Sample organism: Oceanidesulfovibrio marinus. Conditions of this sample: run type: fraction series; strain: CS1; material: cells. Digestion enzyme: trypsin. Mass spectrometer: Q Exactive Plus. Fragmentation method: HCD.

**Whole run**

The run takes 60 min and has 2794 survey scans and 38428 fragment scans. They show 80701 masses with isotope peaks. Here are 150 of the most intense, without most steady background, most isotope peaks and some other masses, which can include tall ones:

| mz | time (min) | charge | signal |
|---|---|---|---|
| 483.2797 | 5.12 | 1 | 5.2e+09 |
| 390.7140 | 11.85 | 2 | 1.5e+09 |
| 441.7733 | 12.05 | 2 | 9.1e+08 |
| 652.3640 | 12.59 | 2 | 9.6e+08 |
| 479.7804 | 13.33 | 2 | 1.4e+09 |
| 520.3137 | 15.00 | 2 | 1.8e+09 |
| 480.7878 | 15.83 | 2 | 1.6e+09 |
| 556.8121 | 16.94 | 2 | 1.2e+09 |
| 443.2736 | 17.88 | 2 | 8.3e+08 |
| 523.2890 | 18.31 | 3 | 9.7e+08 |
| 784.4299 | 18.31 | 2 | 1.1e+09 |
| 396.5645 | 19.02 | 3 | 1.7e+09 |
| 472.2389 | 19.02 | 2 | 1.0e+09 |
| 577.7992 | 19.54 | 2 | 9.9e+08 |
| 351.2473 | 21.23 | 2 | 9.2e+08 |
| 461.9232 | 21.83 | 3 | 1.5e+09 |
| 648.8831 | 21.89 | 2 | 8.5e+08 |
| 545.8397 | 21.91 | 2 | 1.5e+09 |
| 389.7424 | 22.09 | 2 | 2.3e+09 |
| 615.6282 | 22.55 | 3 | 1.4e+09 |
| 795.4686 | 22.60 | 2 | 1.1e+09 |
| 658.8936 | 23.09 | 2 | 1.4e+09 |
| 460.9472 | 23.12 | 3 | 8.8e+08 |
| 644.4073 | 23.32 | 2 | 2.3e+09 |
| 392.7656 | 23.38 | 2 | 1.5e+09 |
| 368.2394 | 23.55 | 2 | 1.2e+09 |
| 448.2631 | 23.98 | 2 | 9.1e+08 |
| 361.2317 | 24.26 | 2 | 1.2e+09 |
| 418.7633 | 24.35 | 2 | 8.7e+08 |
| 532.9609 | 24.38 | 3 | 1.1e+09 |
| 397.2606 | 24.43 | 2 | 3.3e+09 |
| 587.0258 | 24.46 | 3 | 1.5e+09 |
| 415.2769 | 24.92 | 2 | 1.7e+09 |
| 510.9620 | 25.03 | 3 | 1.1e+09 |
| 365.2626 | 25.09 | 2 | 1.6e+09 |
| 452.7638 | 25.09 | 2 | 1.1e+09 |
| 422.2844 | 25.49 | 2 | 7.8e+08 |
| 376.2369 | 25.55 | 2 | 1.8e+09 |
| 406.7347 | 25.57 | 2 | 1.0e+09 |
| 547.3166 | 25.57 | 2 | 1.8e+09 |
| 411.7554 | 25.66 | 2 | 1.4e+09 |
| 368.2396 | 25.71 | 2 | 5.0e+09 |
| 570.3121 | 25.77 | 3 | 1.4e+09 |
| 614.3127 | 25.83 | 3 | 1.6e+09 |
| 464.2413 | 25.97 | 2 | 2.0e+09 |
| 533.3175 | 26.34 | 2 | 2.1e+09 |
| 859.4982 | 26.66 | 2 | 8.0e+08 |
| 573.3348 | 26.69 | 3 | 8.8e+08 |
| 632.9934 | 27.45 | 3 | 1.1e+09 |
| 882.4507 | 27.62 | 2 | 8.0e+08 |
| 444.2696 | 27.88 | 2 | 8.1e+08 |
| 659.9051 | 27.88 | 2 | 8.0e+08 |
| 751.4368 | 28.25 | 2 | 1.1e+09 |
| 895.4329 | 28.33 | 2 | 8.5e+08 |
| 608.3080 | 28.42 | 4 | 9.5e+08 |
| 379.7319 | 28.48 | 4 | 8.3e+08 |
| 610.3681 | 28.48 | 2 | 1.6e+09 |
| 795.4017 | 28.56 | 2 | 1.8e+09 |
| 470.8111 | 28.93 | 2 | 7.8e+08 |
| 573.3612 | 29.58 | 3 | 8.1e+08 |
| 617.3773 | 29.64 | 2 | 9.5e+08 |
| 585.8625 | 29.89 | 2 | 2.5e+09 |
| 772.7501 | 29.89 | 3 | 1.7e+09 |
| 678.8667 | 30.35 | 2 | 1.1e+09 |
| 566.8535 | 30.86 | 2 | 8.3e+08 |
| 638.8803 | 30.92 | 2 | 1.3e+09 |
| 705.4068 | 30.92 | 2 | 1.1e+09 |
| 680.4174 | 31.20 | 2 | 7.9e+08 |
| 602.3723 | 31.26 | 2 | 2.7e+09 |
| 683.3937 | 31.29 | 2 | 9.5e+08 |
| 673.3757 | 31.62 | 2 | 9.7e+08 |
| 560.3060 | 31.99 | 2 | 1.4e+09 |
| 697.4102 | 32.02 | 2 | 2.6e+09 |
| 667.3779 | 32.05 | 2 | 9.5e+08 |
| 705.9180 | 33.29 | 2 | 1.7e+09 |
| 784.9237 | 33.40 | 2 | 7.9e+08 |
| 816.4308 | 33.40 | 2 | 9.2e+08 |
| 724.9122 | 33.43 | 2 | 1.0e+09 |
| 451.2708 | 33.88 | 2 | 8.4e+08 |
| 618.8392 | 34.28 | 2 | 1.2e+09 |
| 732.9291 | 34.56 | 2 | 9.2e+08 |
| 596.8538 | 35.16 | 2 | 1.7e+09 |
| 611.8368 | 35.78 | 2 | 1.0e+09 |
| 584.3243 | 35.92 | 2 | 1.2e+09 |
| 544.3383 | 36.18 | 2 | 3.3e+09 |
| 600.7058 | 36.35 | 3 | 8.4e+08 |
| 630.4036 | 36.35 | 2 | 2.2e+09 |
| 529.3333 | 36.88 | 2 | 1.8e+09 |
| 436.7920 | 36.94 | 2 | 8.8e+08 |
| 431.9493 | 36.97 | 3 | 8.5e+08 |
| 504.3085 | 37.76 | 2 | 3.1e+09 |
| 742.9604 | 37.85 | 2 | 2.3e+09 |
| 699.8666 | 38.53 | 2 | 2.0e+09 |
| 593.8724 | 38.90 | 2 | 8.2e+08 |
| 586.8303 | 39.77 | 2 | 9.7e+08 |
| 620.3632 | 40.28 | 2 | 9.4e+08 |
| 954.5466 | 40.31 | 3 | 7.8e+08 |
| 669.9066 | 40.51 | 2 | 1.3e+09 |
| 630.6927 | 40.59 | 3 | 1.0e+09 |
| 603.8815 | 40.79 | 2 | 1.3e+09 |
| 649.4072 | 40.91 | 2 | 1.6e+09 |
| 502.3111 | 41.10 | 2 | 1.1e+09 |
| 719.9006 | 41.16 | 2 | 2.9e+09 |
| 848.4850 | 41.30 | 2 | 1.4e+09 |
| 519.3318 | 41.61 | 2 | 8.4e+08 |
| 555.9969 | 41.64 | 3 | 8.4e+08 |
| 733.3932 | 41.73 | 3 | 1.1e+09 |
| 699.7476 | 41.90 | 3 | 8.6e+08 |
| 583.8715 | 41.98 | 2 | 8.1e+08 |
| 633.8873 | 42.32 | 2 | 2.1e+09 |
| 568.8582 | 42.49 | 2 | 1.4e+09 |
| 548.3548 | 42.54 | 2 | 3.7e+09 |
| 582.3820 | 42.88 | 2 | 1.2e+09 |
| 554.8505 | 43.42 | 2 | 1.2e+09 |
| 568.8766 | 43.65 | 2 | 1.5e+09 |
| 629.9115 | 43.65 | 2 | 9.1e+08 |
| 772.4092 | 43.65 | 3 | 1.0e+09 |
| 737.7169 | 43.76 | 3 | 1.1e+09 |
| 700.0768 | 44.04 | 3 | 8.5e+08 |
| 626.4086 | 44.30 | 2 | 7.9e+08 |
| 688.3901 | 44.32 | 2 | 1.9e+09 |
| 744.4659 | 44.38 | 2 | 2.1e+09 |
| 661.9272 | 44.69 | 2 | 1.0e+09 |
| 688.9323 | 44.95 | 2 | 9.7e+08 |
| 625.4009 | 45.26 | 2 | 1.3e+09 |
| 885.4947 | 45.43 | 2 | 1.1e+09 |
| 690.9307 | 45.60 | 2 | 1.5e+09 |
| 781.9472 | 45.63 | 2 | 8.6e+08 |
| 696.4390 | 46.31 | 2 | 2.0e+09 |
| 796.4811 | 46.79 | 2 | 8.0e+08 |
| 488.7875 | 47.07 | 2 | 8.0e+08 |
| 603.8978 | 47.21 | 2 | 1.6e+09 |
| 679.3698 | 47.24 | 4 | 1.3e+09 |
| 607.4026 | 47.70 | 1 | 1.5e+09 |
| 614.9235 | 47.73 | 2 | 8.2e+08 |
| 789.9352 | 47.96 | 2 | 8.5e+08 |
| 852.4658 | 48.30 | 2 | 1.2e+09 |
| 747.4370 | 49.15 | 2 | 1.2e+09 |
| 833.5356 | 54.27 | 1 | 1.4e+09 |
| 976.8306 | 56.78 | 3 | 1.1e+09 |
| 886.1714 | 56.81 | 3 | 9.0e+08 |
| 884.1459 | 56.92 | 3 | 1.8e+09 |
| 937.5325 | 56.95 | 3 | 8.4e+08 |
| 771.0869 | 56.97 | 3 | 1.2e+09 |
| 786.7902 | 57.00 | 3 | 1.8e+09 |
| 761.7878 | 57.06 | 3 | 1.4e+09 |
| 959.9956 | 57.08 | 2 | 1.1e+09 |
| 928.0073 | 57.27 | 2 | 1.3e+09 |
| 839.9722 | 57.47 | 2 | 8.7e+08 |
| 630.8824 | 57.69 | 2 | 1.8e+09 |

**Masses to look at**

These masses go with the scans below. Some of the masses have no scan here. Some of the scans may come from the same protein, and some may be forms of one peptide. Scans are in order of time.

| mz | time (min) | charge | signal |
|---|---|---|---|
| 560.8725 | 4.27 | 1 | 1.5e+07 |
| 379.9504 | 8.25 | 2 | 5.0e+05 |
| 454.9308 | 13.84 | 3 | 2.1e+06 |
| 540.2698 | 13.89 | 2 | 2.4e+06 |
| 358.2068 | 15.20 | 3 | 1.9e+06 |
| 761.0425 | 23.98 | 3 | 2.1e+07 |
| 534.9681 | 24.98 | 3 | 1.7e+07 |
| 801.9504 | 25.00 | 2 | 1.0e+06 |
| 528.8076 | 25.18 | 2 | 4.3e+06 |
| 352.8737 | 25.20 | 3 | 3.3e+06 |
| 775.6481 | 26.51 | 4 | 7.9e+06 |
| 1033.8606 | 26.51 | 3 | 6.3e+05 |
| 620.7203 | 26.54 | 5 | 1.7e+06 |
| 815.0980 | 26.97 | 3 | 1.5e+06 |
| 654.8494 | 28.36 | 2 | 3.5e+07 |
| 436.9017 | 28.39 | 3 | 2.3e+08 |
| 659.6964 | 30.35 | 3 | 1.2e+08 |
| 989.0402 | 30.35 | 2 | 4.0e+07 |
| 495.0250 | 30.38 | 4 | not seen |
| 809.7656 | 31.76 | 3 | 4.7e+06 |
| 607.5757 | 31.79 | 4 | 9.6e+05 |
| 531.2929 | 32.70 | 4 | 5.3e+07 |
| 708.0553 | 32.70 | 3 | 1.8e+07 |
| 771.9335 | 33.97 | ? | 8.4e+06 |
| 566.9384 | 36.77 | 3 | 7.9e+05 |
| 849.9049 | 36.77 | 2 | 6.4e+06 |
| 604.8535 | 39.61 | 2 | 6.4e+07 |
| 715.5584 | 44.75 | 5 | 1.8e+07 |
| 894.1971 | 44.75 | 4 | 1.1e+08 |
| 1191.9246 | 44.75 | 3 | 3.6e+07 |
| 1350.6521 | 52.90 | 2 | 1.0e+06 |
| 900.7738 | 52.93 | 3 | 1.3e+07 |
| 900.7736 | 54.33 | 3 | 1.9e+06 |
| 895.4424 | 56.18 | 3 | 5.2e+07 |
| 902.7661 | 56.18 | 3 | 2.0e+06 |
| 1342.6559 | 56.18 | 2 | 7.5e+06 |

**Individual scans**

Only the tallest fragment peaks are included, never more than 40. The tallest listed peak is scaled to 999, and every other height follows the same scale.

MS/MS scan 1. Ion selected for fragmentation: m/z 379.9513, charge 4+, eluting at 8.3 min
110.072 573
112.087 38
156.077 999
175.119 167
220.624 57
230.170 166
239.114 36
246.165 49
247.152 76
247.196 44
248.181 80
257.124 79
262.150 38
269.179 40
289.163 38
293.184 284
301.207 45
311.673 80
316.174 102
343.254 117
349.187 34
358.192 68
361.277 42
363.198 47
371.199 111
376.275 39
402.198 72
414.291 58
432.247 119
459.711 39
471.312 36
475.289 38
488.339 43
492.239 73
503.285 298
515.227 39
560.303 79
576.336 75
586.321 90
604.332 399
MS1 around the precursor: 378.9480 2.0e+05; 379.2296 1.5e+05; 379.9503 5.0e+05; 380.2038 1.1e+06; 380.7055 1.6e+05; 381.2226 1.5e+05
Suggested sequence: (tmt)-IAGQDGDYHRR
Confidence in the match: 95%
Protein: Catalase (E8L03_01040, A0ABX6NAH3)
Peak identities: immonium H at 110.072, immonium R-NH3 at 112.087, y1+ at 175.119, intact tag at 230.170, int AGQ at 257.124, y4++ at 316.174, b1+ at 343.254, y6++ at 402.198, b2+ at 414.291, y7++ at 459.711, b3+ at 471.312, y8-NH3++ at 515.227

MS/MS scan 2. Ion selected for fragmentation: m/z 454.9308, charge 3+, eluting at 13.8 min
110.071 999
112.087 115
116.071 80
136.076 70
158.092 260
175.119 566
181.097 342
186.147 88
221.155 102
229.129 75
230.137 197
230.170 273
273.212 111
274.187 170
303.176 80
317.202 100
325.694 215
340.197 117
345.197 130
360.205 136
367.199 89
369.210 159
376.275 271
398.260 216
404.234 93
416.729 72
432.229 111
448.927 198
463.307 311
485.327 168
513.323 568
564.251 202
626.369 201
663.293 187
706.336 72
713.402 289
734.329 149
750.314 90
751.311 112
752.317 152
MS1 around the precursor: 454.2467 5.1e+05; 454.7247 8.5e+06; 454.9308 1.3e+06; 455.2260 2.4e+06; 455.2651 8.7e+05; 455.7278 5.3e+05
Suggested sequence: (tmt)-SPVHSYSK(tmt)
Confidence in the match: 99%
Protein: Catalase (E8L03_01040, A0ABX6NAH3)
Peak identities: immonium H at 110.071, immonium Y at 136.076, intact tag at 230.170, b1+ at 317.202, b4++ at 325.694, b5-H2O++ at 360.205, b5++ at 369.210, y1+ at 376.275, y5-H2O++ at 416.729, parent-H2O+++ at 448.927, y2+ at 463.307, a3+ at 485.327, b3+ at 513.323, y3+ at 626.369, y4+ at 713.402

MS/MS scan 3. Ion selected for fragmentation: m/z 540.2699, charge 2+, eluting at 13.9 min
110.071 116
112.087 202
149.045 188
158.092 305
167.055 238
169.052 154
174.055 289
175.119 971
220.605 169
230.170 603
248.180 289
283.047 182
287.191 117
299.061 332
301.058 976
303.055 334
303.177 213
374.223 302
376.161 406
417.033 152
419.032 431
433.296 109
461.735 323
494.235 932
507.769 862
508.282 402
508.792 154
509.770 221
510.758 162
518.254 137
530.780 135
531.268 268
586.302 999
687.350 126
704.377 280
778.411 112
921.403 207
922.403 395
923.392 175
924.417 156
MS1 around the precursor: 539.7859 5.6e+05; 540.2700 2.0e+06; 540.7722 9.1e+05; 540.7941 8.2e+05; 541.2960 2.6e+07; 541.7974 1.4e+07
Suggested sequence: (tmt)-GSPDTW(diox)R
Confidence in the match: 90%
Protein: Catalase (E8L03_01040, A0ABX6NAH3)
Peak identities: immonium R-NH3 at 112.087, y1-NH3+ at 158.092, y1+ at 175.119, intact tag at 230.170, b1+ at 287.191, b2+ at 374.223, y2-NH3+ at 376.161, y3+ at 494.235, parent-H2O++ at 531.268, b4+ at 586.302, b5+ at 687.350

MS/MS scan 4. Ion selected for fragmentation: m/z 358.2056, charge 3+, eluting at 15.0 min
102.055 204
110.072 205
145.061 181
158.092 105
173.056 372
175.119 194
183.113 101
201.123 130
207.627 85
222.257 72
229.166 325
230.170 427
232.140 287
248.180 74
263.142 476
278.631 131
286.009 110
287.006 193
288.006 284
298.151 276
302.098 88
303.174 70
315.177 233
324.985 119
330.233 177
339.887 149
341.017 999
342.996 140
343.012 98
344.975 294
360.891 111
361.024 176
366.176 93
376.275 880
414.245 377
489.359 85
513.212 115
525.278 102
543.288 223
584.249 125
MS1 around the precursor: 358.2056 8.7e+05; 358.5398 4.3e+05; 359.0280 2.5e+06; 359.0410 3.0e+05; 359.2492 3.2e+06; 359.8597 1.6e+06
Suggested sequence: DLHM(ox)AIK(tmt)
Confidence in the match: 98%
Protein: Catalase (E8L03_01040, A0ABX6NAH3)
Peak identities: immonium H at 110.072, a2+ at 201.123, intact tag at 230.170, b3+ at 366.176, y1+ at 376.275, y2+ at 489.359, b4+ at 513.212, b5+ at 584.249

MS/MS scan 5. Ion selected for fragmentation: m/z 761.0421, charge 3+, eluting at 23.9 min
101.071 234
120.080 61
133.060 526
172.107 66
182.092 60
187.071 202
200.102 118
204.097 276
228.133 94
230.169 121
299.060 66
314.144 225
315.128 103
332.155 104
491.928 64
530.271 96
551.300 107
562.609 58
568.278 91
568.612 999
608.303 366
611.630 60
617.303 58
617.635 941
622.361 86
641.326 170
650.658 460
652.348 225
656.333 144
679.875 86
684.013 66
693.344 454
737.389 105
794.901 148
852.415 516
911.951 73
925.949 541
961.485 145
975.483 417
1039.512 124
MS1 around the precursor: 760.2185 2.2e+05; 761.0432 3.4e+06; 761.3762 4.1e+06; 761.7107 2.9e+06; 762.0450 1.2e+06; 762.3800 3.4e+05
Suggested sequence: (tmt)-SAYTPHK(tmt)DDDDFVQAN
Confidence in the match: 99%
Protein: Catalase (E8L03_01040, A0ABX6NAH3)
Peak identities: immonium Q at 101.071, immonium F at 120.080, y1+ at 133.060, int QA-CO at 172.107, y2-NH3+ at 187.071, int QA at 200.102, y2+ at 204.097, int VQ at 228.133, intact tag at 230.169, y3-H2O+ at 314.144, y3-NH3+ at 315.128, y3+ at 332.155, b3+ at 551.300, b7++ at 622.361, b4+ at 652.348, b8++ at 679.875, b9++ at 737.389, b10++ at 794.901, b11++ at 852.415, b12++ at 925.949, b13++ at 975.483, b14++ at 1039.512

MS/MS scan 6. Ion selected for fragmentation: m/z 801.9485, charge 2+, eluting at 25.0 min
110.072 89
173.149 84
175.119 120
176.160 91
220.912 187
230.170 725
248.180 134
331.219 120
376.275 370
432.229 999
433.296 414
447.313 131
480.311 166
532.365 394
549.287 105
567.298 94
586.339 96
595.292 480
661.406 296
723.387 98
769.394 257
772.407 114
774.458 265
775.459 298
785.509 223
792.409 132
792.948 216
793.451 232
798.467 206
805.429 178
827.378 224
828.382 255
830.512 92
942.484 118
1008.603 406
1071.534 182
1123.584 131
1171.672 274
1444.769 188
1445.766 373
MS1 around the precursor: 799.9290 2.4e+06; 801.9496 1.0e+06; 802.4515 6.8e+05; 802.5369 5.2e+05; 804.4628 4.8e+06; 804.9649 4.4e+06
Suggested sequence: (tmt)-SDYPLHEVGK(tmt)
Confidence in the match: 99%
Protein: Catalase (E8L03_01040, A0ABX6NAH3)
Peak identities: immonium H at 110.072, intact tag at 230.170, y1+ at 376.275, b2+ at 432.229, y2+ at 433.296, y3+ at 532.365, a3+ at 567.298, y8++ at 586.339, b3+ at 595.292, y4+ at 661.406, parent-H2O++ at 792.948, parent-H2O++ 13C at 793.451, y5+ at 798.467, b5+ at 805.429, b6+ at 942.484, y7+ at 1008.603, b7+ at 1071.534, y8+ at 1171.672

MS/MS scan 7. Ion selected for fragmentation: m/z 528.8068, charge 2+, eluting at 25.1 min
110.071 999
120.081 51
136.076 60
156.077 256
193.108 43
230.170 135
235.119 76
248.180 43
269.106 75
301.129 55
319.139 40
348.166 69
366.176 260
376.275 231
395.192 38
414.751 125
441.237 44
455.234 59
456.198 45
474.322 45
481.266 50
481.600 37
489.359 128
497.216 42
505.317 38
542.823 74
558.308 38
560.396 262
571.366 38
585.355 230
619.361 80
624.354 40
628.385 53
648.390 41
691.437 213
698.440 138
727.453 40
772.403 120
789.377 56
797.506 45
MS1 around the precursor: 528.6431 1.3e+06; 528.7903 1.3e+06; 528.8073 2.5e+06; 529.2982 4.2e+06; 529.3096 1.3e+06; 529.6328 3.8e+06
Against scan 4, the neutral mass is about 16.00 Da lighter. The peaks in common include that scan's b3+, y1+ and y2+. Moved by the same mass: scan 4's b4+ to 497.216.
Suggested sequence: DLHMAIK(tmt)
Confidence in the match: 99%
Protein: Catalase (E8L03_01040, A0ABX6NAH3)
Peak identities: immonium H at 110.071, intact tag at 230.170, int HM at 269.106, b3-H2O+ at 348.166, b3+ at 366.176, y1+ at 376.275, y5++ at 414.751, y2+ at 489.359, b4+ at 497.216, y3+ at 560.396, y4+ at 691.437

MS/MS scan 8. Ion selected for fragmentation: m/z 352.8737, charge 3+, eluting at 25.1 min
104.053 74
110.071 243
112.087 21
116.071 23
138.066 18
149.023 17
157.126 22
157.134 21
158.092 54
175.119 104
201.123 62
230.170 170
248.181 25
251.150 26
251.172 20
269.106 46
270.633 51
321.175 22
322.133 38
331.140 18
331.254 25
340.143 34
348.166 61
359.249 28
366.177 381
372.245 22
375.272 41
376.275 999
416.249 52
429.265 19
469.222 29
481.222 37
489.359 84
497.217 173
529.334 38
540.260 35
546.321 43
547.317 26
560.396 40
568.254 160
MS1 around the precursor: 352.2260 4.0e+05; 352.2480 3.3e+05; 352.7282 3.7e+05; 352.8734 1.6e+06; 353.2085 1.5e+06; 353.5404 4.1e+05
The same neutral mass as scan 7, at another charge and at about the same time. The peaks in common include scan 7's b3+, b4+, y1+, y2+ and y3+.
Suggested sequence: DLHMAIK(tmt)
Confidence in the match: 90%
Protein: Catalase (E8L03_01040, A0ABX6NAH3)
Peak identities: immonium M at 104.053, immonium H at 110.071, a2+ at 201.123, intact tag at 230.170, int LH at 251.150, int HM at 269.106, int HMA at 340.143, b3-H2O+ at 348.166, y1-NH3+ at 359.249, b3+ at 366.177, y1+ at 376.275, a4+ at 469.222, y2+ at 489.359, b4+ at 497.217, a5+ at 540.260, y3+ at 560.396, b5+ at 568.254

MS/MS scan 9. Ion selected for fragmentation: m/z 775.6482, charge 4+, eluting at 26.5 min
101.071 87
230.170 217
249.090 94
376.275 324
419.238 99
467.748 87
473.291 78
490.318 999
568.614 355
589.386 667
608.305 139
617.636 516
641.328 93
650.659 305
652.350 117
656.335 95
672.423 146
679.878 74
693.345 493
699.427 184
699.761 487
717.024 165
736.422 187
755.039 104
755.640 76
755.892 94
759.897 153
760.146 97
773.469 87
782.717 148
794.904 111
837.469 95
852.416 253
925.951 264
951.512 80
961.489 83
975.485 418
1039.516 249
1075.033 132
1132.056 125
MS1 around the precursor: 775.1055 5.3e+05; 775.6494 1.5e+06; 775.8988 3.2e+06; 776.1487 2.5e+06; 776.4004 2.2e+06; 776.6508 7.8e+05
Compared with scan 5, this peptide measures about 818.46 Da heavier. Recurring here: scan 5's b4+, b8++, b10++, b11++, b12++, b13++ and b14++. Moved by the same mass: that scan's y1+ to 951.512 (y6+ here).
Suggested sequence: (tmt)-SAYTPHK(tmt)DDDDFVQANTM(ox)VNK(tmt)
Confidence in the match: 99%
Protein: Catalase (E8L03_01040, A0ABX6NAH3)
Peak identities: immonium Q at 101.071, intact tag at 230.170, int TM(ox) at 249.090, y1+ at 376.275, y5++ at 419.238, y6-NH3++ at 467.748, y2-NH3+ at 473.291, y2+ at 490.318, b11+++ at 568.614, y3+ at 589.386, b12+++ at 617.636, b13+++ at 650.659, b4+ at 652.350, y4-CH4SO+ at 672.423, b8++ at 679.878, b14+++ at 693.345, b15+++ at 717.024, y4+ at 736.422, b16+++ at 755.039, y5-CH4SO+ at 773.469, b10++ at 794.904, y5+ at 837.469, b11++ at 852.416, b12++ at 925.951, y6+ at 951.512, b13++ at 975.485, b14++ at 1039.516, b15++ at 1075.033, b16++ at 1132.056

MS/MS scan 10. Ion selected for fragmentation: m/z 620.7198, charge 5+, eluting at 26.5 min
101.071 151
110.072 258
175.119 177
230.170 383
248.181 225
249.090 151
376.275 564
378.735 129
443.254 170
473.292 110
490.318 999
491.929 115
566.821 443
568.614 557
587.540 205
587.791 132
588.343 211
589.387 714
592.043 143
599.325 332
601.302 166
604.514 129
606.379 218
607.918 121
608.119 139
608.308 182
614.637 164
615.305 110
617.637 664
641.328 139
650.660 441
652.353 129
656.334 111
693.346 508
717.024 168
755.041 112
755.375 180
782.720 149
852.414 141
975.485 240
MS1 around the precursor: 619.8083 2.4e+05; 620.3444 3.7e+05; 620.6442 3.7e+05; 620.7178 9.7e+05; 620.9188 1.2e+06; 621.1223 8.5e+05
The same neutral mass as scan 9, at another charge and at about the same time. Shared peaks include that scan's b13++, b13+++, b14+++, b15+++, b16+++, y1+, y2+ and y3+.
Suggested sequence: (tmt)-SAYTPHK(tmt)DDDDFVQANTM(ox)VNK(tmt)
Confidence in the match: 99%
Protein: Catalase (E8L03_01040, A0ABX6NAH3)
Peak identities: immonium Q at 101.071, immonium H at 110.072, intact tag at 230.170, int TM(ox) at 249.090, y1+ at 376.275, y2-NH3+ at 473.292, y2+ at 490.318, b9+++ at 491.929, b11+++ at 568.614, y3+ at 589.387, parent-CH4SO^5 at 607.918, parent-CH4SO^5 13C at 608.119, b12+++ at 617.637, b13+++ at 650.660, b4+ at 652.353, b14+++ at 693.346, b15+++ at 717.024, b16+++ at 755.041, b16+++ 13C at 755.375, b11++ at 852.414, b13++ at 975.485

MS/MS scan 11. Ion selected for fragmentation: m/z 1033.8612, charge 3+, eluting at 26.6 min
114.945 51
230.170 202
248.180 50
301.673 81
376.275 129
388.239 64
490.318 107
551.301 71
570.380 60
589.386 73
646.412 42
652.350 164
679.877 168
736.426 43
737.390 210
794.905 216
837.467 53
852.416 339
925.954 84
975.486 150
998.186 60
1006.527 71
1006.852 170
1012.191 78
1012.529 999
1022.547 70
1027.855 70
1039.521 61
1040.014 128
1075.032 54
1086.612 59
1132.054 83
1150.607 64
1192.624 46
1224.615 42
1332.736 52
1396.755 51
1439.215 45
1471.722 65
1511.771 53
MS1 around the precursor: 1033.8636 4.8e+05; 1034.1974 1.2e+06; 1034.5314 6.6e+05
The same neutral mass as scan 10, at another charge and at about the same time. Recurring here: that scan's b4+, b11++, b13++, y1+, y2+ and y3+.
Suggested sequence: (tmt)-SAYTPHK(tmt)DDDDFVQANTM(ox)VNK(tmt)
Confidence in the match: 99%
Protein: Catalase (E8L03_01040, A0ABX6NAH3)
Peak identities: intact tag at 230.170, y1+ at 376.275, b2+ at 388.239, y2+ at 490.318, b3+ at 551.301, y3+ at 589.386, b4+ at 652.350, b8++ at 679.877, y4+ at 736.426, b9++ at 737.390, b10++ at 794.905, y5+ at 837.467, b11++ at 852.416, b12++ at 925.954, b13++ at 975.486, parent-CH4SO+++ at 1012.529, y7+ at 1022.547, parent-H2O+++ at 1027.855, b14++ at 1039.521, b14++ 13C at 1040.014, b15++ at 1075.032, y8-CH4SO+ at 1086.612, b16++ at 1132.054, y8+ at 1150.607, y17++ at 1224.615, y10+ at 1396.755, y11+ at 1511.771

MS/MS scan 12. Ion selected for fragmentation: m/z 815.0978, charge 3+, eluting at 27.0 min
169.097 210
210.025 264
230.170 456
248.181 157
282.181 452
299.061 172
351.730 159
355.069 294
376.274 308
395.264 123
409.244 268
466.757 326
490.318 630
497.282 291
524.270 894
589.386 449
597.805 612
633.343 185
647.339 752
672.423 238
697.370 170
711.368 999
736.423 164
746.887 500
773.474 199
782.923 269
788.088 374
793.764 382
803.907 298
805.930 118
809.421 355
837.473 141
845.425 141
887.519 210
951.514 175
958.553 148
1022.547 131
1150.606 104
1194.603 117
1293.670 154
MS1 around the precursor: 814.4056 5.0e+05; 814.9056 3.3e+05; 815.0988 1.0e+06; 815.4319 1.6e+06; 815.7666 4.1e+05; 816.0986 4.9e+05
Relative to scan 11, this peptide measures about 656.29 Da lighter. Shared peaks include that scan's y1+, y2+, y3+, y4+, y5+, y7+ and y8+. Shifted by that mass, divided by the ion's charge: that scan's b8++ to 351.730 (b2++ here), b9++ to 409.244 (b3++ here), b10++ to 466.757 (b4++ here), b11++ to 524.270 (b5++ here), b12++ to 597.805 (b6++ here).
Suggested sequence: (tmt)-K(tmt)DDDDFVQANTM(ox)VNK(tmt)
Confidence in the match: 99%
Protein: Catalase (E8L03_01040, A0ABX6NAH3)
Peak identities: intact tag at 230.170, b2++ at 351.730, y1+ at 376.274, b3++ at 409.244, b4++ at 466.757, y2+ at 490.318, b5++ at 524.270, y3+ at 589.386, b6++ at 597.805, b7++ at 647.339, y4-CH4SO+ at 672.423, b8++ at 711.368, y4+ at 736.423, b9++ at 746.887, y5-CH4SO+ at 773.474, parent-CH4SO+++ at 793.764, b10++ at 803.907, parent-NH3+++ at 809.421, y5+ at 837.473, b11-H2O++ at 845.425, y6-CH4SO+ at 887.519, y6+ at 951.514, y7-CH4SO+ at 958.553, y7+ at 1022.547, y8+ at 1150.606, b6+ at 1194.603, b7+ at 1293.670

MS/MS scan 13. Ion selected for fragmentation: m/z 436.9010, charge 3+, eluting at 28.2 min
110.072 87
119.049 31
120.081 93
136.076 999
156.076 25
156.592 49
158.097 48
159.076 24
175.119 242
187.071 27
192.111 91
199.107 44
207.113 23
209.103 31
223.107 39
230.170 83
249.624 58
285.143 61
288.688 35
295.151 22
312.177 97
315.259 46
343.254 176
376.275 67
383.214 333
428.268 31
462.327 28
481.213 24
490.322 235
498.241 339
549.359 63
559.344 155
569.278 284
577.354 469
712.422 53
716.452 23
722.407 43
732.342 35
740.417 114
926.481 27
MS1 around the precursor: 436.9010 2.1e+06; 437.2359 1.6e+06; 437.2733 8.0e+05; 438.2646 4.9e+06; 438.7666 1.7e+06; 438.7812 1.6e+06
Suggested sequence: (tmt)-LFSYADAHR
Confidence in the match: 99%
Protein: Catalase (E8L03_01040, A0ABX6NAH3)
Peak identities: immonium H at 110.072, immonium F at 120.081, immonium Y at 136.076, y2++ at 156.592, int AD-CO at 159.076, y1+ at 175.119, int AD at 187.071, y3++ at 192.111, int AH at 209.103, intact tag at 230.170, y4++ at 249.624, y5++ at 285.143, y2-NH3+ at 295.151, y2+ at 312.177, a1+ at 315.259, b1+ at 343.254, y3+ at 383.214, a2+ at 462.327, y4-NH3+ at 481.213, b2+ at 490.322, y4+ at 498.241, a3+ at 549.359, b3-H2O+ at 559.344, y5+ at 569.278, b3+ at 577.354, a4+ at 712.422, b4-H2O+ at 722.407, y6+ at 732.342, b4+ at 740.417, b6+ at 926.481

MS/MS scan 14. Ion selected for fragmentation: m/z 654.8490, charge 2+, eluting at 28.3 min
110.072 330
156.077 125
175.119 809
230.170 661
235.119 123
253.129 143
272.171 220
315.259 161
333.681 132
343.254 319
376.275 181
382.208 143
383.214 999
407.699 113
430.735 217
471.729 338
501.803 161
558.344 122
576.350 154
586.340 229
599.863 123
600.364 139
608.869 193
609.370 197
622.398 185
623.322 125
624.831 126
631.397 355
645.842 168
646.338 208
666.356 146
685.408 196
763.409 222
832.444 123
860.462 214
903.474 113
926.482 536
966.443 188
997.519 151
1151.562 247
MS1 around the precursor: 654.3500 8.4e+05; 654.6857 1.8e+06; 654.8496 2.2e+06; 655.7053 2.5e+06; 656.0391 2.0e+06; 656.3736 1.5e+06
Same neutral mass as scan 13, in a different charge state and at about the same time. Recurring here: scan 13's b1+, b6+, y1+ and y3+.
Suggested sequence: (tmt)-LFSYADAHR
Confidence in the match: 98%
Protein: Catalase (E8L03_01040, A0ABX6NAH3)
Peak identities: immonium H at 110.072, y1+ at 175.119, intact tag at 230.170, a1+ at 315.259, b1+ at 343.254, y3+ at 383.214, parent-H2O++ at 645.842, parent-NH3++ at 646.338, b6+ at 926.482, y8+ at 966.443, b7+ at 997.519

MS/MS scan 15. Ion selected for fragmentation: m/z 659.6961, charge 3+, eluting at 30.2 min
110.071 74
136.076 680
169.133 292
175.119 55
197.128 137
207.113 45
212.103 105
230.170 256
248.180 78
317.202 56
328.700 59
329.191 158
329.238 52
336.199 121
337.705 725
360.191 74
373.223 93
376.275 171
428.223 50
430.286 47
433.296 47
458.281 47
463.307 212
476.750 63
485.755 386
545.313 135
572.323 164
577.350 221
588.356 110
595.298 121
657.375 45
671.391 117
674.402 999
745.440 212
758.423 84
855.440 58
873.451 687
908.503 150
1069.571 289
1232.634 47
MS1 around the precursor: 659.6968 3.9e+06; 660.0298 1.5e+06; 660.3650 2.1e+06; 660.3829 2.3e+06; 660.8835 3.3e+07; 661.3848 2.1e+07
Suggested sequence: (tmt)-VENVSDPVYAPNSK(tmt)
Confidence in the match: 99%
Protein: Catalase (E8L03_01040, A0ABX6NAH3)
Peak identities: immonium Y at 136.076, int PV-CO at 169.133, int PV at 197.128, int PN at 212.103, intact tag at 230.170, y4-H2O++ at 328.700, y4-NH3++ at 329.191, b1+ at 329.238, y4++ at 337.705, int PVY at 360.191, y5++ at 373.223, y1+ at 376.275, a2+ at 430.286, b2+ at 458.281, y2+ at 463.307, b3+ at 572.323, y3+ at 577.350, y4-NH3+ at 657.375, b4+ at 671.391, y4+ at 674.402, y5+ at 745.440, b5+ at 758.423, b6-H2O+ at 855.440, b6+ at 873.451, y6+ at 908.503, b8+ at 1069.571, b9+ at 1232.634

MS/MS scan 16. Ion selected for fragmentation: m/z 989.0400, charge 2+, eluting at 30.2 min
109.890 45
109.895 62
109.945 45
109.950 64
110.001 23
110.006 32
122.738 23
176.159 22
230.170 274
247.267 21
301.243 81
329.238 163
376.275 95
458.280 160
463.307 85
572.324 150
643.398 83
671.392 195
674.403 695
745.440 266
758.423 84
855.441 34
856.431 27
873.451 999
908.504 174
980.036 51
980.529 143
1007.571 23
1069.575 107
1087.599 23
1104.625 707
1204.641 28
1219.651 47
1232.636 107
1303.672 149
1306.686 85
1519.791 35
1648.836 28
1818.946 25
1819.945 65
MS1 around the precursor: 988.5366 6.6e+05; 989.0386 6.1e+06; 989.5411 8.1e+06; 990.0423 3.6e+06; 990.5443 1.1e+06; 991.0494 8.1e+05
The same neutral mass as scan 15, in a different charge state and at about the same time. Shared peaks include scan 15's b6+, b8+, b9+, y1+, y2+, y4+, y5+ and y6+.
Suggested sequence: (tmt)-VENVSDPVYAPNSK(tmt)
Confidence in the match: 99%
Protein: Catalase (E8L03_01040, A0ABX6NAH3)
Peak identities: intact tag at 230.170, a1+ at 301.243, b1+ at 329.238, y1+ at 376.275, b2+ at 458.280, y2+ at 463.307, b3+ at 572.324, a4+ at 643.398, b4+ at 671.392, y4+ at 674.403, y5+ at 745.440, b5+ at 758.423, b6-H2O+ at 855.441, b6-NH3+ at 856.431, b6+ at 873.451, y6+ at 908.504, parent-H2O++ at 980.036, parent-NH3++ at 980.529, y7+ at 1007.571, b8+ at 1069.575, y8-NH3+ at 1087.599, y8+ at 1104.625, a9+ at 1204.641, y9+ at 1219.651, b9+ at 1232.636, b10+ at 1303.672, y10+ at 1306.686, y12+ at 1519.791, y13+ at 1648.836

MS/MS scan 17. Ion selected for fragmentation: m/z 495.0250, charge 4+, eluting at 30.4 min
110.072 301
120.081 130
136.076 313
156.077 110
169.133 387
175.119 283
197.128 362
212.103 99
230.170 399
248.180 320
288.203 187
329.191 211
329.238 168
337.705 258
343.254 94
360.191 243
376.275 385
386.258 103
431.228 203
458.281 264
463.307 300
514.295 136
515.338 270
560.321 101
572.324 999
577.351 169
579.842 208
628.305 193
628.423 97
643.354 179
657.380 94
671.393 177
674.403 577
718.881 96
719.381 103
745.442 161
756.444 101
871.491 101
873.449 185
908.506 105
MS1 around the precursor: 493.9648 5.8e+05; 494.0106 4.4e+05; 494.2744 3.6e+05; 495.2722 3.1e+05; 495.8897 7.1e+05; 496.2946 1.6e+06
The same neutral mass as scan 15, at another charge and at about the same time. Shared peaks include that scan's b6+, y1+, y2+, y3+, y4+, y4++, y5+ and y6+.
Suggested sequence: (tmt)-VENVSDPVYAPNSK(tmt)
Confidence in the match: 99%
Protein: Catalase (E8L03_01040, A0ABX6NAH3)
Peak identities: immonium Y at 136.076, int PV-CO at 169.133, int PV at 197.128, int PN at 212.103, intact tag at 230.170, y4-NH3++ at 329.191, b1+ at 329.238, y4++ at 337.705, int PVY at 360.191, y1+ at 376.275, int PVYA at 431.228, b2+ at 458.281, y2+ at 463.307, y3-NH3+ at 560.321, b3+ at 572.324, y3+ at 577.351, y4-NH3+ at 657.380, b4+ at 671.393, y4+ at 674.403, y5+ at 745.442, b6+ at 873.449, y6+ at 908.506

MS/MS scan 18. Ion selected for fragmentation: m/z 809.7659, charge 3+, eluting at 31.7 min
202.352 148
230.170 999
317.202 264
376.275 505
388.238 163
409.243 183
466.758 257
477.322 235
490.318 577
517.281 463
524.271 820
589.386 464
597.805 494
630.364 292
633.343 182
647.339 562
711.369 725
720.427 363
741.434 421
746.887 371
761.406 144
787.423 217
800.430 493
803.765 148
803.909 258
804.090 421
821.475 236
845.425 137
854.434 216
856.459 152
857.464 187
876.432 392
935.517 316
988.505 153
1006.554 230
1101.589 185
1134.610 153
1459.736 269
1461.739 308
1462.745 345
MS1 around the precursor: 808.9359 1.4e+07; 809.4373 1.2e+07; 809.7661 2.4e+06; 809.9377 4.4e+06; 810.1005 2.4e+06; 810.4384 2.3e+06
Relative to scan 12, this peptide measures about 16.00 Da lighter. Recurring here: that scan's b6++, b7++, b8++, b9++, b10++, y1+, y2+ and y3+. Shifted by that mass: scan 12's y4+ to 720.427, y5+ to 821.475, y6+ to 935.517, y7+ to 1006.554, y8+ to 1134.610.
Suggested sequence: (tmt)-K(tmt)DDDDFVQANTMVNK(tmt)
Confidence in the match: 99%
Protein: Catalase (E8L03_01040, A0ABX6NAH3)
Peak identities: intact tag at 230.170, y1+ at 376.275, b3++ at 409.243, b4++ at 466.758, y2+ at 490.318, b5++ at 524.271, y3+ at 589.386, b6++ at 597.805, b7++ at 647.339, b8++ at 711.369, y4+ at 720.427, b9++ at 746.887, parent-H2O+++ at 803.765, b10++ at 803.909, parent-NH3+++ at 804.090, y5+ at 821.475, b11-H2O++ at 845.425, b11++ at 854.434, y6+ at 935.517, y7+ at 1006.554, y8+ at 1134.610

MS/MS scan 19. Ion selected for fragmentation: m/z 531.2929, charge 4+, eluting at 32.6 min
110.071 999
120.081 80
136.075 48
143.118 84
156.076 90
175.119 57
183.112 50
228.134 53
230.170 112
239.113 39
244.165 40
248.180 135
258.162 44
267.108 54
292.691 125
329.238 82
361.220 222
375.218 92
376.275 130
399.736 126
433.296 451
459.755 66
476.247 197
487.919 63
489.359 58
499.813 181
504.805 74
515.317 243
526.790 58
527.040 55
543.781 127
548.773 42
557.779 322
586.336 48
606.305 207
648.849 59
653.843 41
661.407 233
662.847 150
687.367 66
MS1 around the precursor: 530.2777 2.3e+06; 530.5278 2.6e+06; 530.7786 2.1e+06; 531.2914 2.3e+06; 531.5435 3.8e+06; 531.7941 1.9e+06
Relative to scan 6, this peptide measures about 519.26 Da heavier. The peaks in common include that scan's y1+, y2+, y4+ and y8++.
Suggested sequence: (tmt)-VWPHSDYPLHEVGK(tmt)
Confidence in the match: 99%
Protein: Catalase (E8L03_01040, A0ABX6NAH3)
Peak identities: immonium H at 110.071, immonium Y at 136.075, intact tag at 230.170, int HE-CO at 239.113, int HE at 267.108, b1+ at 329.238, b4++ at 375.218, y1+ at 376.275, y5++ at 399.736, y2+ at 433.296, b6++ at 476.247, b10+++ at 487.919, y7++ at 504.805, b2+ at 515.317, parent-H2O++++ at 526.790, parent-NH3++++ at 527.040, b7-H2O++ at 548.773, b7++ at 557.779, y8++ at 586.336, b8++ at 606.305, b9-H2O++ at 653.843, y4+ at 661.407, b9++ at 662.847, y10++ at 687.367

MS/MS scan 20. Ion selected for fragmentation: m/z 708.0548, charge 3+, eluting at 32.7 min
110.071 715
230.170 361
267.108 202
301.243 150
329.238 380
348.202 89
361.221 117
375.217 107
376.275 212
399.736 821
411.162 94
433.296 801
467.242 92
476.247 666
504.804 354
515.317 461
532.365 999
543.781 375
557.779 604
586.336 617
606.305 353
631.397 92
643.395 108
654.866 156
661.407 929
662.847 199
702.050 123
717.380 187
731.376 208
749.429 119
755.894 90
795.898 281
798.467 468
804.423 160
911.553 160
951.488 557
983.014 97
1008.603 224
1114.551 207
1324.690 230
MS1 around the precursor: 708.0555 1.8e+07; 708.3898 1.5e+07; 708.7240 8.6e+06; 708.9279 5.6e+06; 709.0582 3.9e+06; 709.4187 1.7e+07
The same neutral mass as scan 19, in a different charge state and at about the same time. Shared peaks include scan 19's b8++, b9++, y1+, y2+, y4+, y5++, y7++ and y8++.
Suggested sequence: (tmt)-VWPHSDYPLHEVGK(tmt)
Confidence in the match: 99%
Protein: Catalase (E8L03_01040, A0ABX6NAH3)
Peak identities: immonium H at 110.071, intact tag at 230.170, int HE at 267.108, a1+ at 301.243, b1+ at 329.238, int PLH at 348.202, b4++ at 375.217, y1+ at 376.275, y5++ at 399.736, y2+ at 433.296, b6-H2O++ at 467.242, b6++ at 476.247, y7++ at 504.804, b2+ at 515.317, y3+ at 532.365, b7++ at 557.779, y8++ at 586.336, b8++ at 606.305, y4-H2O+ at 643.395, y4+ at 661.407, b9++ at 662.847, parent-H2O+++ at 702.050, b10++ at 731.376, b4+ at 749.429, y11++ at 755.894, b11++ at 795.898, y5+ at 798.467, y12++ at 804.423, y6+ at 911.553, b6+ at 951.488, y7+ at 1008.603, b7+ at 1114.551, b9+ at 1324.690

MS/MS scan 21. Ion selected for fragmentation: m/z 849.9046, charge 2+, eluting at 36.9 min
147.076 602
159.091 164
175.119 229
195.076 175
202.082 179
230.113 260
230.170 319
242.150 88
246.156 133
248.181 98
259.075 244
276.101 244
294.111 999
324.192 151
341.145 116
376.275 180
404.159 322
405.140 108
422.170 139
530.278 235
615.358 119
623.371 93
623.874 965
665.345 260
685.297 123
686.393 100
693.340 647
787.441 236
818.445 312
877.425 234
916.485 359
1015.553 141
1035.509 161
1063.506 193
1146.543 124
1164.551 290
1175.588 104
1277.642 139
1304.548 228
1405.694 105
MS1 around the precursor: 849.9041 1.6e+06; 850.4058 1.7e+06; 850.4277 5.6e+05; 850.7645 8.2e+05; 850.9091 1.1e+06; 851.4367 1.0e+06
Suggested sequence: (tmt)-EGNYPSWTLQM(ox)Q
Confidence in the match: 99%
Protein: Catalase (E8L03_01040, A0ABX6NAH3)
Peak identities: y1+ at 147.076, immonium W at 159.091, y2-CH4SO+ at 230.113, intact tag at 230.170, int LQ at 242.150, y2-H2O+ at 276.101, y2+ at 294.111, y3-H2O+ at 404.159, y3-NH3+ at 405.140, y3+ at 422.170, b3+ at 530.278, a4+ at 665.345, b4+ at 693.340, b6+ at 877.425, a7+ at 1035.509, b7+ at 1063.506, b8-H2O+ at 1146.543, b8+ at 1164.551, b9+ at 1277.642, b10+ at 1405.694

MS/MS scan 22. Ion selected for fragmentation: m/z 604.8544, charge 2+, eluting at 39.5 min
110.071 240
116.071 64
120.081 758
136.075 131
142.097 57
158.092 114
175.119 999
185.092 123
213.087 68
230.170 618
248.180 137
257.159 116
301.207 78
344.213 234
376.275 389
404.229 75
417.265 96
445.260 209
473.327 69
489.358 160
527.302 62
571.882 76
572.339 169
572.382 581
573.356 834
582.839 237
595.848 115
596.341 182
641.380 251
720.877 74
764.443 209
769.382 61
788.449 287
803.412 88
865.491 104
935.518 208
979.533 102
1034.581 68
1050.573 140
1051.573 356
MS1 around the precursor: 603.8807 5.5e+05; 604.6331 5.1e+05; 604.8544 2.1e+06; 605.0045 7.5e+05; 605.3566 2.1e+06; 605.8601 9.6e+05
Suggested sequence: (tmt)-NTPVFFVR
Confidence in the match: 99%
Protein: Catalase (E8L03_01040, A0ABX6NAH3)
Peak identities: immonium F at 120.081, y1-NH3+ at 158.092, y1+ at 175.119, intact tag at 230.170, y2-NH3+ at 257.159, b1+ at 344.213, y3-NH3+ at 404.229, a2+ at 417.265, b2+ at 445.260, parent-H2O++ at 595.848, parent-NH3++ at 596.341, b4+ at 641.380, y6+ at 764.443, b5+ at 788.449, y7+ at 865.491, b6+ at 935.518, b7+ at 1034.581

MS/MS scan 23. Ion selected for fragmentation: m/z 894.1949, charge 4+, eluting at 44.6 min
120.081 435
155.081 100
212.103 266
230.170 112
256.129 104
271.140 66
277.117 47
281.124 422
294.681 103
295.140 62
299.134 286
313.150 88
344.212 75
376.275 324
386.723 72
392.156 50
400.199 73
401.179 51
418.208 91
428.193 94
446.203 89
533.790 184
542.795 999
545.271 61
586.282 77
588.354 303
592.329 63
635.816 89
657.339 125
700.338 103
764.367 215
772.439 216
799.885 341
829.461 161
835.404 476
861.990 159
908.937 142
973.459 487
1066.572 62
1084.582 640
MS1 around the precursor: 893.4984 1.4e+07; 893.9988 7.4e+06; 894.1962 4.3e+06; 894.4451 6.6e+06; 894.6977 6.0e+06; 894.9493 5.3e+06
Suggested sequence: (tmt)-NPTDFHTEVEQAAFEPNSFVPGTGPSPDK(tmt)
Confidence in the match: 99%
Protein: Catalase (E8L03_01040, A0ABX6NAH3)
Peak identities: immonium F at 120.081, int PG at 155.081, int PN at 212.103, intact tag at 230.170, int PGT at 256.129, int QAA at 271.140, int FE at 277.117, int PNS-H2O at 281.124, y3++ at 294.681, int PNS at 299.134, int PGTG at 313.150, b1+ at 344.212, y1+ at 376.275, y5++ at 386.723, int QAAF at 418.208, int PNSF at 446.203, y9-H2O++ at 533.790, y9++ at 542.795, int PNSFV at 545.271, b8++ at 586.282, y3+ at 588.354, y10++ at 592.329, b9++ at 635.816, b4+ at 657.339, b10++ at 700.338, b11++ at 764.367, y5+ at 772.439, b12++ at 799.885, y6+ at 829.461, b13++ at 835.404, b14++ at 908.937, b15++ at 973.459, y9-H2O+ at 1066.572, y9+ at 1084.582

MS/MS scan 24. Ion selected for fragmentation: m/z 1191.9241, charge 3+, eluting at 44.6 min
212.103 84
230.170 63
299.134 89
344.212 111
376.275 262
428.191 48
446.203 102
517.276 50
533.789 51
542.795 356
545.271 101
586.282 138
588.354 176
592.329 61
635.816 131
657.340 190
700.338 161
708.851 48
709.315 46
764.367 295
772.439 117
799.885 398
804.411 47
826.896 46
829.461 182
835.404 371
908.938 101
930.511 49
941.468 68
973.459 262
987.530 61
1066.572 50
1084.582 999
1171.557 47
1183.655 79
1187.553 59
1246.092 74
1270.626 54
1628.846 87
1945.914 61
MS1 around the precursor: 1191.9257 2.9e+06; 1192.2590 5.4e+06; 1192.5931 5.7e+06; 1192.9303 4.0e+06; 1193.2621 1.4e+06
Same neutral mass as scan 23, at another charge and at about the same time. Shared peaks include that scan's b15++, y1+, y3+, y5+, y6+, y9+, y9++ and y10++.
Suggested sequence: (tmt)-NPTDFHTEVEQAAFEPNSFVPGTGPSPDK(tmt)
Confidence in the match: 99%
Protein: Catalase (E8L03_01040, A0ABX6NAH3)
Peak identities: int PN at 212.103, intact tag at 230.170, int PNS at 299.134, b1+ at 344.212, y1+ at 376.275, int PNSF at 446.203, y9-H2O++ at 533.789, y9++ at 542.795, int PNSFV at 545.271, b8++ at 586.282, y3+ at 588.354, y10++ at 592.329, b9++ at 635.816, b4+ at 657.340, b10++ at 700.338, b11++ at 764.367, y5+ at 772.439, b12++ at 799.885, b5+ at 804.411, b13-NH3++ at 826.896, y6+ at 829.461, b13++ at 835.404, b14++ at 908.938, y7+ at 930.511, b6+ at 941.468, b15++ at 973.459, y8+ at 987.530, y9-H2O+ at 1066.572, y9+ at 1084.582, b8+ at 1171.557, y10+ at 1183.655, b19-NH3++ at 1187.553, b9+ at 1270.626, y14+ at 1628.846, b15+ at 1945.914

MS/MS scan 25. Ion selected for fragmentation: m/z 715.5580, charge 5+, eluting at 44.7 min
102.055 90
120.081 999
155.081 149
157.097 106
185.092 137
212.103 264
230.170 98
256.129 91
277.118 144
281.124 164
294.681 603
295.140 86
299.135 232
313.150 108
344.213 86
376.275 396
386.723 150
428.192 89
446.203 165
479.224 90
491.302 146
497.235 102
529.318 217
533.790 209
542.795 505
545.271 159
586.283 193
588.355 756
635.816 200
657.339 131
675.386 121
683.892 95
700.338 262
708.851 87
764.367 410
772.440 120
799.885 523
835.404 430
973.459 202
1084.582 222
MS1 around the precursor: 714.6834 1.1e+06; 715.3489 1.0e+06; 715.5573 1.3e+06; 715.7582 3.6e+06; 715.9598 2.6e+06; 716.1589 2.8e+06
The same neutral mass as scan 23, at another charge and at about the same time. The peaks in common include scan 23's b15++, y1+, y3+, y3++, y5+, y5++, y9+ and y9++.
Suggested sequence: (tmt)-NPTDFHTEVEQAAFEPNSFVPGTGPSPDK(tmt)
Confidence in the match: 99%
Protein: Catalase (E8L03_01040, A0ABX6NAH3)
Peak identities: immonium E at 102.055, immonium F at 120.081, int PG at 155.081, int PS-CO at 157.097, int PS at 185.092, int PN at 212.103, intact tag at 230.170, int PGT at 256.129, int FE at 277.118, int PNS-H2O at 281.124, y3++ at 294.681, int PNS at 299.135, int PGTG at 313.150, b1+ at 344.213, y1+ at 376.275, y5++ at 386.723, int PNSF at 446.203, y2+ at 491.302, int PGTGPS at 497.235, y9-H2O++ at 533.790, y9++ at 542.795, int PNSFV at 545.271, b8++ at 586.283, y3+ at 588.355, b9++ at 635.816, b4+ at 657.339, y4+ at 675.386, b10++ at 700.338, b11++ at 764.367, y5+ at 772.440, b12++ at 799.885, b13++ at 835.404, b15++ at 973.459, y9+ at 1084.582

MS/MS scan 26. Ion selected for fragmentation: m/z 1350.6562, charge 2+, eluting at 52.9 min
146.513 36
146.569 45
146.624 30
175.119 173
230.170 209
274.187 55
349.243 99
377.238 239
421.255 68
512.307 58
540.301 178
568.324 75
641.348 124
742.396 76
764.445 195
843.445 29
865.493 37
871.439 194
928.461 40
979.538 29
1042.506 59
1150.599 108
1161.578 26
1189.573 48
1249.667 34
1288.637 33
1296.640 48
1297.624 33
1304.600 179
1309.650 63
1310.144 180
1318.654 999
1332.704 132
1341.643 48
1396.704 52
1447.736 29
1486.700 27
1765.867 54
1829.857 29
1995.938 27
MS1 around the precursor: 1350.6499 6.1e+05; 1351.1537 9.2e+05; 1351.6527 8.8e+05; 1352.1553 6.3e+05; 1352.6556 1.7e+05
Relative to scan 22, this peptide measures about 1491.60 Da heavier. Recurring here: scan 22's y1+, y6+ and y7+.
Suggested sequence: (tmt)-FYTTEGNFDM(ox)VGNNTPVFFVR
Confidence in the match: 99%
Protein: Catalase (E8L03_01040, A0ABX6NAH3)
Peak identities: y1+ at 175.119, intact tag at 230.170, y2+ at 274.187, a1+ at 349.243, b1+ at 377.238, y3+ at 421.255, a2+ at 512.307, b2+ at 540.301, y4+ at 568.324, b3+ at 641.348, b4+ at 742.396, y6+ at 764.445, a5+ at 843.445, y7+ at 865.493, b5+ at 871.439, b6+ at 928.461, y8+ at 979.538, b7+ at 1042.506, y10+ at 1150.599, a8+ at 1161.578, b8+ at 1189.573, y11+ at 1249.667, b9+ at 1304.600, parent-CH4SO++ at 1318.654, y12-CH4SO+ at 1332.704, parent-H2O++ at 1341.643, y12+ at 1396.704, y13-CH4SO+ at 1447.736, b11-CH4SO+ at 1486.700, y16-CH4SO+ at 1765.867, y16+ at 1829.857

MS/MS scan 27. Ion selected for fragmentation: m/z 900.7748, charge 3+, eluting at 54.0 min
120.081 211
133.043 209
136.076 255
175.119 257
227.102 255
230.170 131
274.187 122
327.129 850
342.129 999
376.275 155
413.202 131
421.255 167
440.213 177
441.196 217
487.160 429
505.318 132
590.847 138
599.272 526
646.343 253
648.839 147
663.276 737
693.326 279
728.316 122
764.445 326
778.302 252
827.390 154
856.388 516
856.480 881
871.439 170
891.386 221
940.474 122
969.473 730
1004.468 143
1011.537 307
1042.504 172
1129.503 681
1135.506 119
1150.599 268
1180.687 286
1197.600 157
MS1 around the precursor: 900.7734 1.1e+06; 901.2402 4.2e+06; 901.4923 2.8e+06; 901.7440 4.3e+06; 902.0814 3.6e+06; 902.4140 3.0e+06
The same neutral mass as scan 26, at another charge. The peaks in common include that scan's b5+, b7+, y1+, y2+, y3+, y6+ and y10+.
Suggested sequence: (tmt)-FYTTEGNFDM(ox)VGNNTPVFFVR
Confidence in the match: 90%
Protein: Catalase (E8L03_01040, A0ABX6NAH3)
Peak identities: immonium F at 120.081, immonium Y at 136.076, y1+ at 175.119, intact tag at 230.170, y2+ at 274.187, y3+ at 421.255, y6+ at 764.445, b5+ at 871.439, b7+ at 1042.504, y10+ at 1150.599
Likely co-fragmented peptide: (tmt)-TAC(cam)MYIC(cam)PNDLMILDPDEM(ox)R (3+), giving y5+ at 663.276, b4+ at 693.326, y6+ at 778.302, b5+ at 856.388, y7+ at 891.386, b6+ at 969.473, y8+ at 1004.468, b7+ at 1129.503, y9+ at 1135.506

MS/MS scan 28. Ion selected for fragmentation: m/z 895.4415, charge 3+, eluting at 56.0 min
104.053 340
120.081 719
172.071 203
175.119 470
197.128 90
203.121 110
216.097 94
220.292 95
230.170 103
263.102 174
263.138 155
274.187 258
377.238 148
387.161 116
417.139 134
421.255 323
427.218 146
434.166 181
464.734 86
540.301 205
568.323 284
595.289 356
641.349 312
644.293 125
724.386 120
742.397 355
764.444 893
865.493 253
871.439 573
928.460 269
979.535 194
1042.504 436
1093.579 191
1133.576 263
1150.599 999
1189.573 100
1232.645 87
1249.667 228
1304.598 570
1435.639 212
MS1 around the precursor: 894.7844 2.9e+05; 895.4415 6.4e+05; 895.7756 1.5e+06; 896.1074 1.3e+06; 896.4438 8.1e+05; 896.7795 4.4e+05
Compared with scan 26, this peptide measures about 16.00 Da lighter. Recurring here: scan 26's y2+, y3+, y4+, y6+, y7+, y8+, y10+ and y11+.
Suggested sequence: (tmt)-FYTTEGNFDMVGNNTPVFFVR
Confidence in the match: 99%
Protein: Catalase (E8L03_01040, A0ABX6NAH3)
Peak identities: immonium M at 104.053, immonium F at 120.081, int GN at 172.071, y1+ at 175.119, int PV at 197.128, int NT at 216.097, intact tag at 230.170, int FD at 263.102, y2+ at 274.187, b1+ at 377.238, int GNNT at 387.161, y3+ at 421.255, int GNFD at 434.166, b2+ at 540.301, y4+ at 568.323, b3+ at 641.349, b4-H2O+ at 724.386, b4+ at 742.397, y6+ at 764.444, y7+ at 865.493, b5+ at 871.439, b6+ at 928.460, y8+ at 979.535, b7+ at 1042.504, y9+ at 1093.579, y10-NH3+ at 1133.576, y10+ at 1150.599, b8+ at 1189.573, y11-NH3+ at 1232.645, y11+ at 1249.667, b9+ at 1304.598, b10+ at 1435.639

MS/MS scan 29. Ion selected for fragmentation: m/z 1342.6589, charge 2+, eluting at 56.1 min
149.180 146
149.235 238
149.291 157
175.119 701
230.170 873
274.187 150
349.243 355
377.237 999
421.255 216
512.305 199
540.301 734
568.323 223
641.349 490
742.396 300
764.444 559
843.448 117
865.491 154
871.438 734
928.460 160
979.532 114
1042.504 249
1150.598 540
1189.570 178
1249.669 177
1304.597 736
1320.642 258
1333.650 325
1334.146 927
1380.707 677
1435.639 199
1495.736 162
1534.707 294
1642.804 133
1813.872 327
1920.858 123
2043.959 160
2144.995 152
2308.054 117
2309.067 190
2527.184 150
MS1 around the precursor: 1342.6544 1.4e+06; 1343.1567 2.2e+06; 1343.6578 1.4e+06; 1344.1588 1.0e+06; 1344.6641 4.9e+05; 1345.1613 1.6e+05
The same neutral mass as scan 28, at another charge and at about the same time. The peaks in common include that scan's y2+, y3+, y4+, y6+, y7+, y8+, y10+ and y11+.
Suggested sequence: (tmt)-FYTTEGNFDMVGNNTPVFFVR
Confidence in the match: 99%
Protein: Catalase (E8L03_01040, A0ABX6NAH3)
Peak identities: y1+ at 175.119, intact tag at 230.170, y2+ at 274.187, a1+ at 349.243, b1+ at 377.237, y3+ at 421.255, a2+ at 512.305, b2+ at 540.301, y4+ at 568.323, b3+ at 641.349, b4+ at 742.396, y6+ at 764.444, a5+ at 843.448, y7+ at 865.491, b5+ at 871.438, b6+ at 928.460, y8+ at 979.532, b7+ at 1042.504, y10+ at 1150.598, b8+ at 1189.570, y11+ at 1249.669, b9+ at 1304.597, parent-H2O++ at 1333.650, parent-NH3++ at 1334.146, y12+ at 1380.707, b10+ at 1435.639, y13+ at 1495.736, b11+ at 1534.707, y14+ at 1642.804, y16+ at 1813.872, b15+ at 1920.858, y18+ at 2043.959, y19+ at 2144.995, y20+ at 2308.054, y20+ 13C at 2309.067

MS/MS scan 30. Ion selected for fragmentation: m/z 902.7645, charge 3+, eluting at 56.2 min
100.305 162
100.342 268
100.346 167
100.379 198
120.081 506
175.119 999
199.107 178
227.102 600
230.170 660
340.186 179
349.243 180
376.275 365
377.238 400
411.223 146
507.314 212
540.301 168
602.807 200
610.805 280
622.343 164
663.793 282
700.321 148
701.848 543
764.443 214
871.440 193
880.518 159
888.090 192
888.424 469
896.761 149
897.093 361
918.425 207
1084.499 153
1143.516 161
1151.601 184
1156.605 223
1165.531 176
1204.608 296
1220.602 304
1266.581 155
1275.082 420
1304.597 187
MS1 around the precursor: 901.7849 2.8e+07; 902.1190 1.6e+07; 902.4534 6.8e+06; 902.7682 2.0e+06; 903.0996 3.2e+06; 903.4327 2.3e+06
Suggested sequence: no peptide assigned

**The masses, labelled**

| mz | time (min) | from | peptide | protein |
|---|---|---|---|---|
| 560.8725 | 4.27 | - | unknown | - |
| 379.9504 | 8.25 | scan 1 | (tmt)-IAGQDGDYHRR | Catalase (A0ABX6NAH3) |
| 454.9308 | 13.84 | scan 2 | (tmt)-SPVHSYSK(tmt) | Catalase (A0ABX6NAH3) |
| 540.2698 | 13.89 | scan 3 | (tmt)-GSPDTW(diox)R | Catalase (A0ABX6NAH3) |
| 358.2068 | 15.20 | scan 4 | DLHM(ox)AIK(tmt) | Catalase (A0ABX6NAH3) |
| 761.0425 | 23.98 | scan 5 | (tmt)-SAYTPHK(tmt)DDDDFVQAN | Catalase (A0ABX6NAH3) |
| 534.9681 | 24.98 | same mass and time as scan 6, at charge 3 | (tmt)-SDYPLHEVGK(tmt) | Catalase (A0ABX6NAH3) |
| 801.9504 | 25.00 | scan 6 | (tmt)-SDYPLHEVGK(tmt) | Catalase (A0ABX6NAH3) |
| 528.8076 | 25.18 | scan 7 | DLHMAIK(tmt) | Catalase (A0ABX6NAH3) |
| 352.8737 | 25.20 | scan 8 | DLHMAIK(tmt) | Catalase (A0ABX6NAH3) |
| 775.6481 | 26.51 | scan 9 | (tmt)-SAYTPHK(tmt)DDDDFVQANTM(ox)VNK(tmt) | Catalase (A0ABX6NAH3) |
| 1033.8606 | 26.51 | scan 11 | (tmt)-SAYTPHK(tmt)DDDDFVQANTM(ox)VNK(tmt) | Catalase (A0ABX6NAH3) |
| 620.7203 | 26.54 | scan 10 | (tmt)-SAYTPHK(tmt)DDDDFVQANTM(ox)VNK(tmt) | Catalase (A0ABX6NAH3) |
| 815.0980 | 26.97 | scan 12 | (tmt)-K(tmt)DDDDFVQANTM(ox)VNK(tmt) | Catalase (A0ABX6NAH3) |
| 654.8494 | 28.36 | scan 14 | (tmt)-LFSYADAHR | Catalase (A0ABX6NAH3) |
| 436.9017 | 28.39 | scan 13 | (tmt)-LFSYADAHR | Catalase (A0ABX6NAH3) |
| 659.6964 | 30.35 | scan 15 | (tmt)-VENVSDPVYAPNSK(tmt) | Catalase (A0ABX6NAH3) |
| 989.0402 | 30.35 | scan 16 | (tmt)-VENVSDPVYAPNSK(tmt) | Catalase (A0ABX6NAH3) |
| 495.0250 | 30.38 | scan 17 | (tmt)-VENVSDPVYAPNSK(tmt) | Catalase (A0ABX6NAH3) |
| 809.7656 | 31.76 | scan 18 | (tmt)-K(tmt)DDDDFVQANTMVNK(tmt) | Catalase (A0ABX6NAH3) |
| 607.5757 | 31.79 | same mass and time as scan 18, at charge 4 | (tmt)-K(tmt)DDDDFVQANTMVNK(tmt) | Catalase (A0ABX6NAH3) |
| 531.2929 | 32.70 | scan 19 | (tmt)-VWPHSDYPLHEVGK(tmt) | Catalase (A0ABX6NAH3) |
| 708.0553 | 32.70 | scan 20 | (tmt)-VWPHSDYPLHEVGK(tmt) | Catalase (A0ABX6NAH3) |
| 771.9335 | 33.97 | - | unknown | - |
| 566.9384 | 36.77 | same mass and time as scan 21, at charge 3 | (tmt)-EGNYPSWTLQM(ox)Q | Catalase (A0ABX6NAH3) |
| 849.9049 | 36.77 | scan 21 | (tmt)-EGNYPSWTLQM(ox)Q | Catalase (A0ABX6NAH3) |
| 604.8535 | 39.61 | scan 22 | (tmt)-NTPVFFVR | Catalase (A0ABX6NAH3) |
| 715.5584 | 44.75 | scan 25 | (tmt)-NPTDFHTEVEQAAFEPNSFVPGTGPSPDK(tmt) | Catalase (A0ABX6NAH3) |
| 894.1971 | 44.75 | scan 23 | (tmt)-NPTDFHTEVEQAAFEPNSFVPGTGPSPDK(tmt) | Catalase (A0ABX6NAH3) |
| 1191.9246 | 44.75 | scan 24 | (tmt)-NPTDFHTEVEQAAFEPNSFVPGTGPSPDK(tmt) | Catalase (A0ABX6NAH3) |
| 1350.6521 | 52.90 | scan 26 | (tmt)-FYTTEGNFDM(ox)VGNNTPVFFVR | Catalase (A0ABX6NAH3) |
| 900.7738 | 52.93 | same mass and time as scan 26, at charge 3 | (tmt)-FYTTEGNFDM(ox)VGNNTPVFFVR | Catalase (A0ABX6NAH3) |
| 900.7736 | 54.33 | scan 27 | (tmt)-FYTTEGNFDM(ox)VGNNTPVFFVR | Catalase (A0ABX6NAH3) |
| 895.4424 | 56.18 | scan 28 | (tmt)-FYTTEGNFDMVGNNTPVFFVR | Catalase (A0ABX6NAH3) |
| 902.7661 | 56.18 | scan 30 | unknown | - |
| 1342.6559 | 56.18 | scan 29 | (tmt)-FYTTEGNFDMVGNNTPVFFVR | Catalase (A0ABX6NAH3) |

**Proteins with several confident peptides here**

- Scans 1, 2, 3, 4, 5, 6, 7, 8, 9, 10, 11, 12, 13, 14, 15, 16, 17, 18, 19, 20, 21, 22, 23, 24, 25, 26, 27, 28 and 29: 15 peptides of Catalase (E8L03_01040, A0ABX6NAH3). These scans cover residues 101-107, 116-136, 233-262, 282-295, 301-329, 335-343, 360-367, 373-386 and 411-431 of its 483 residues.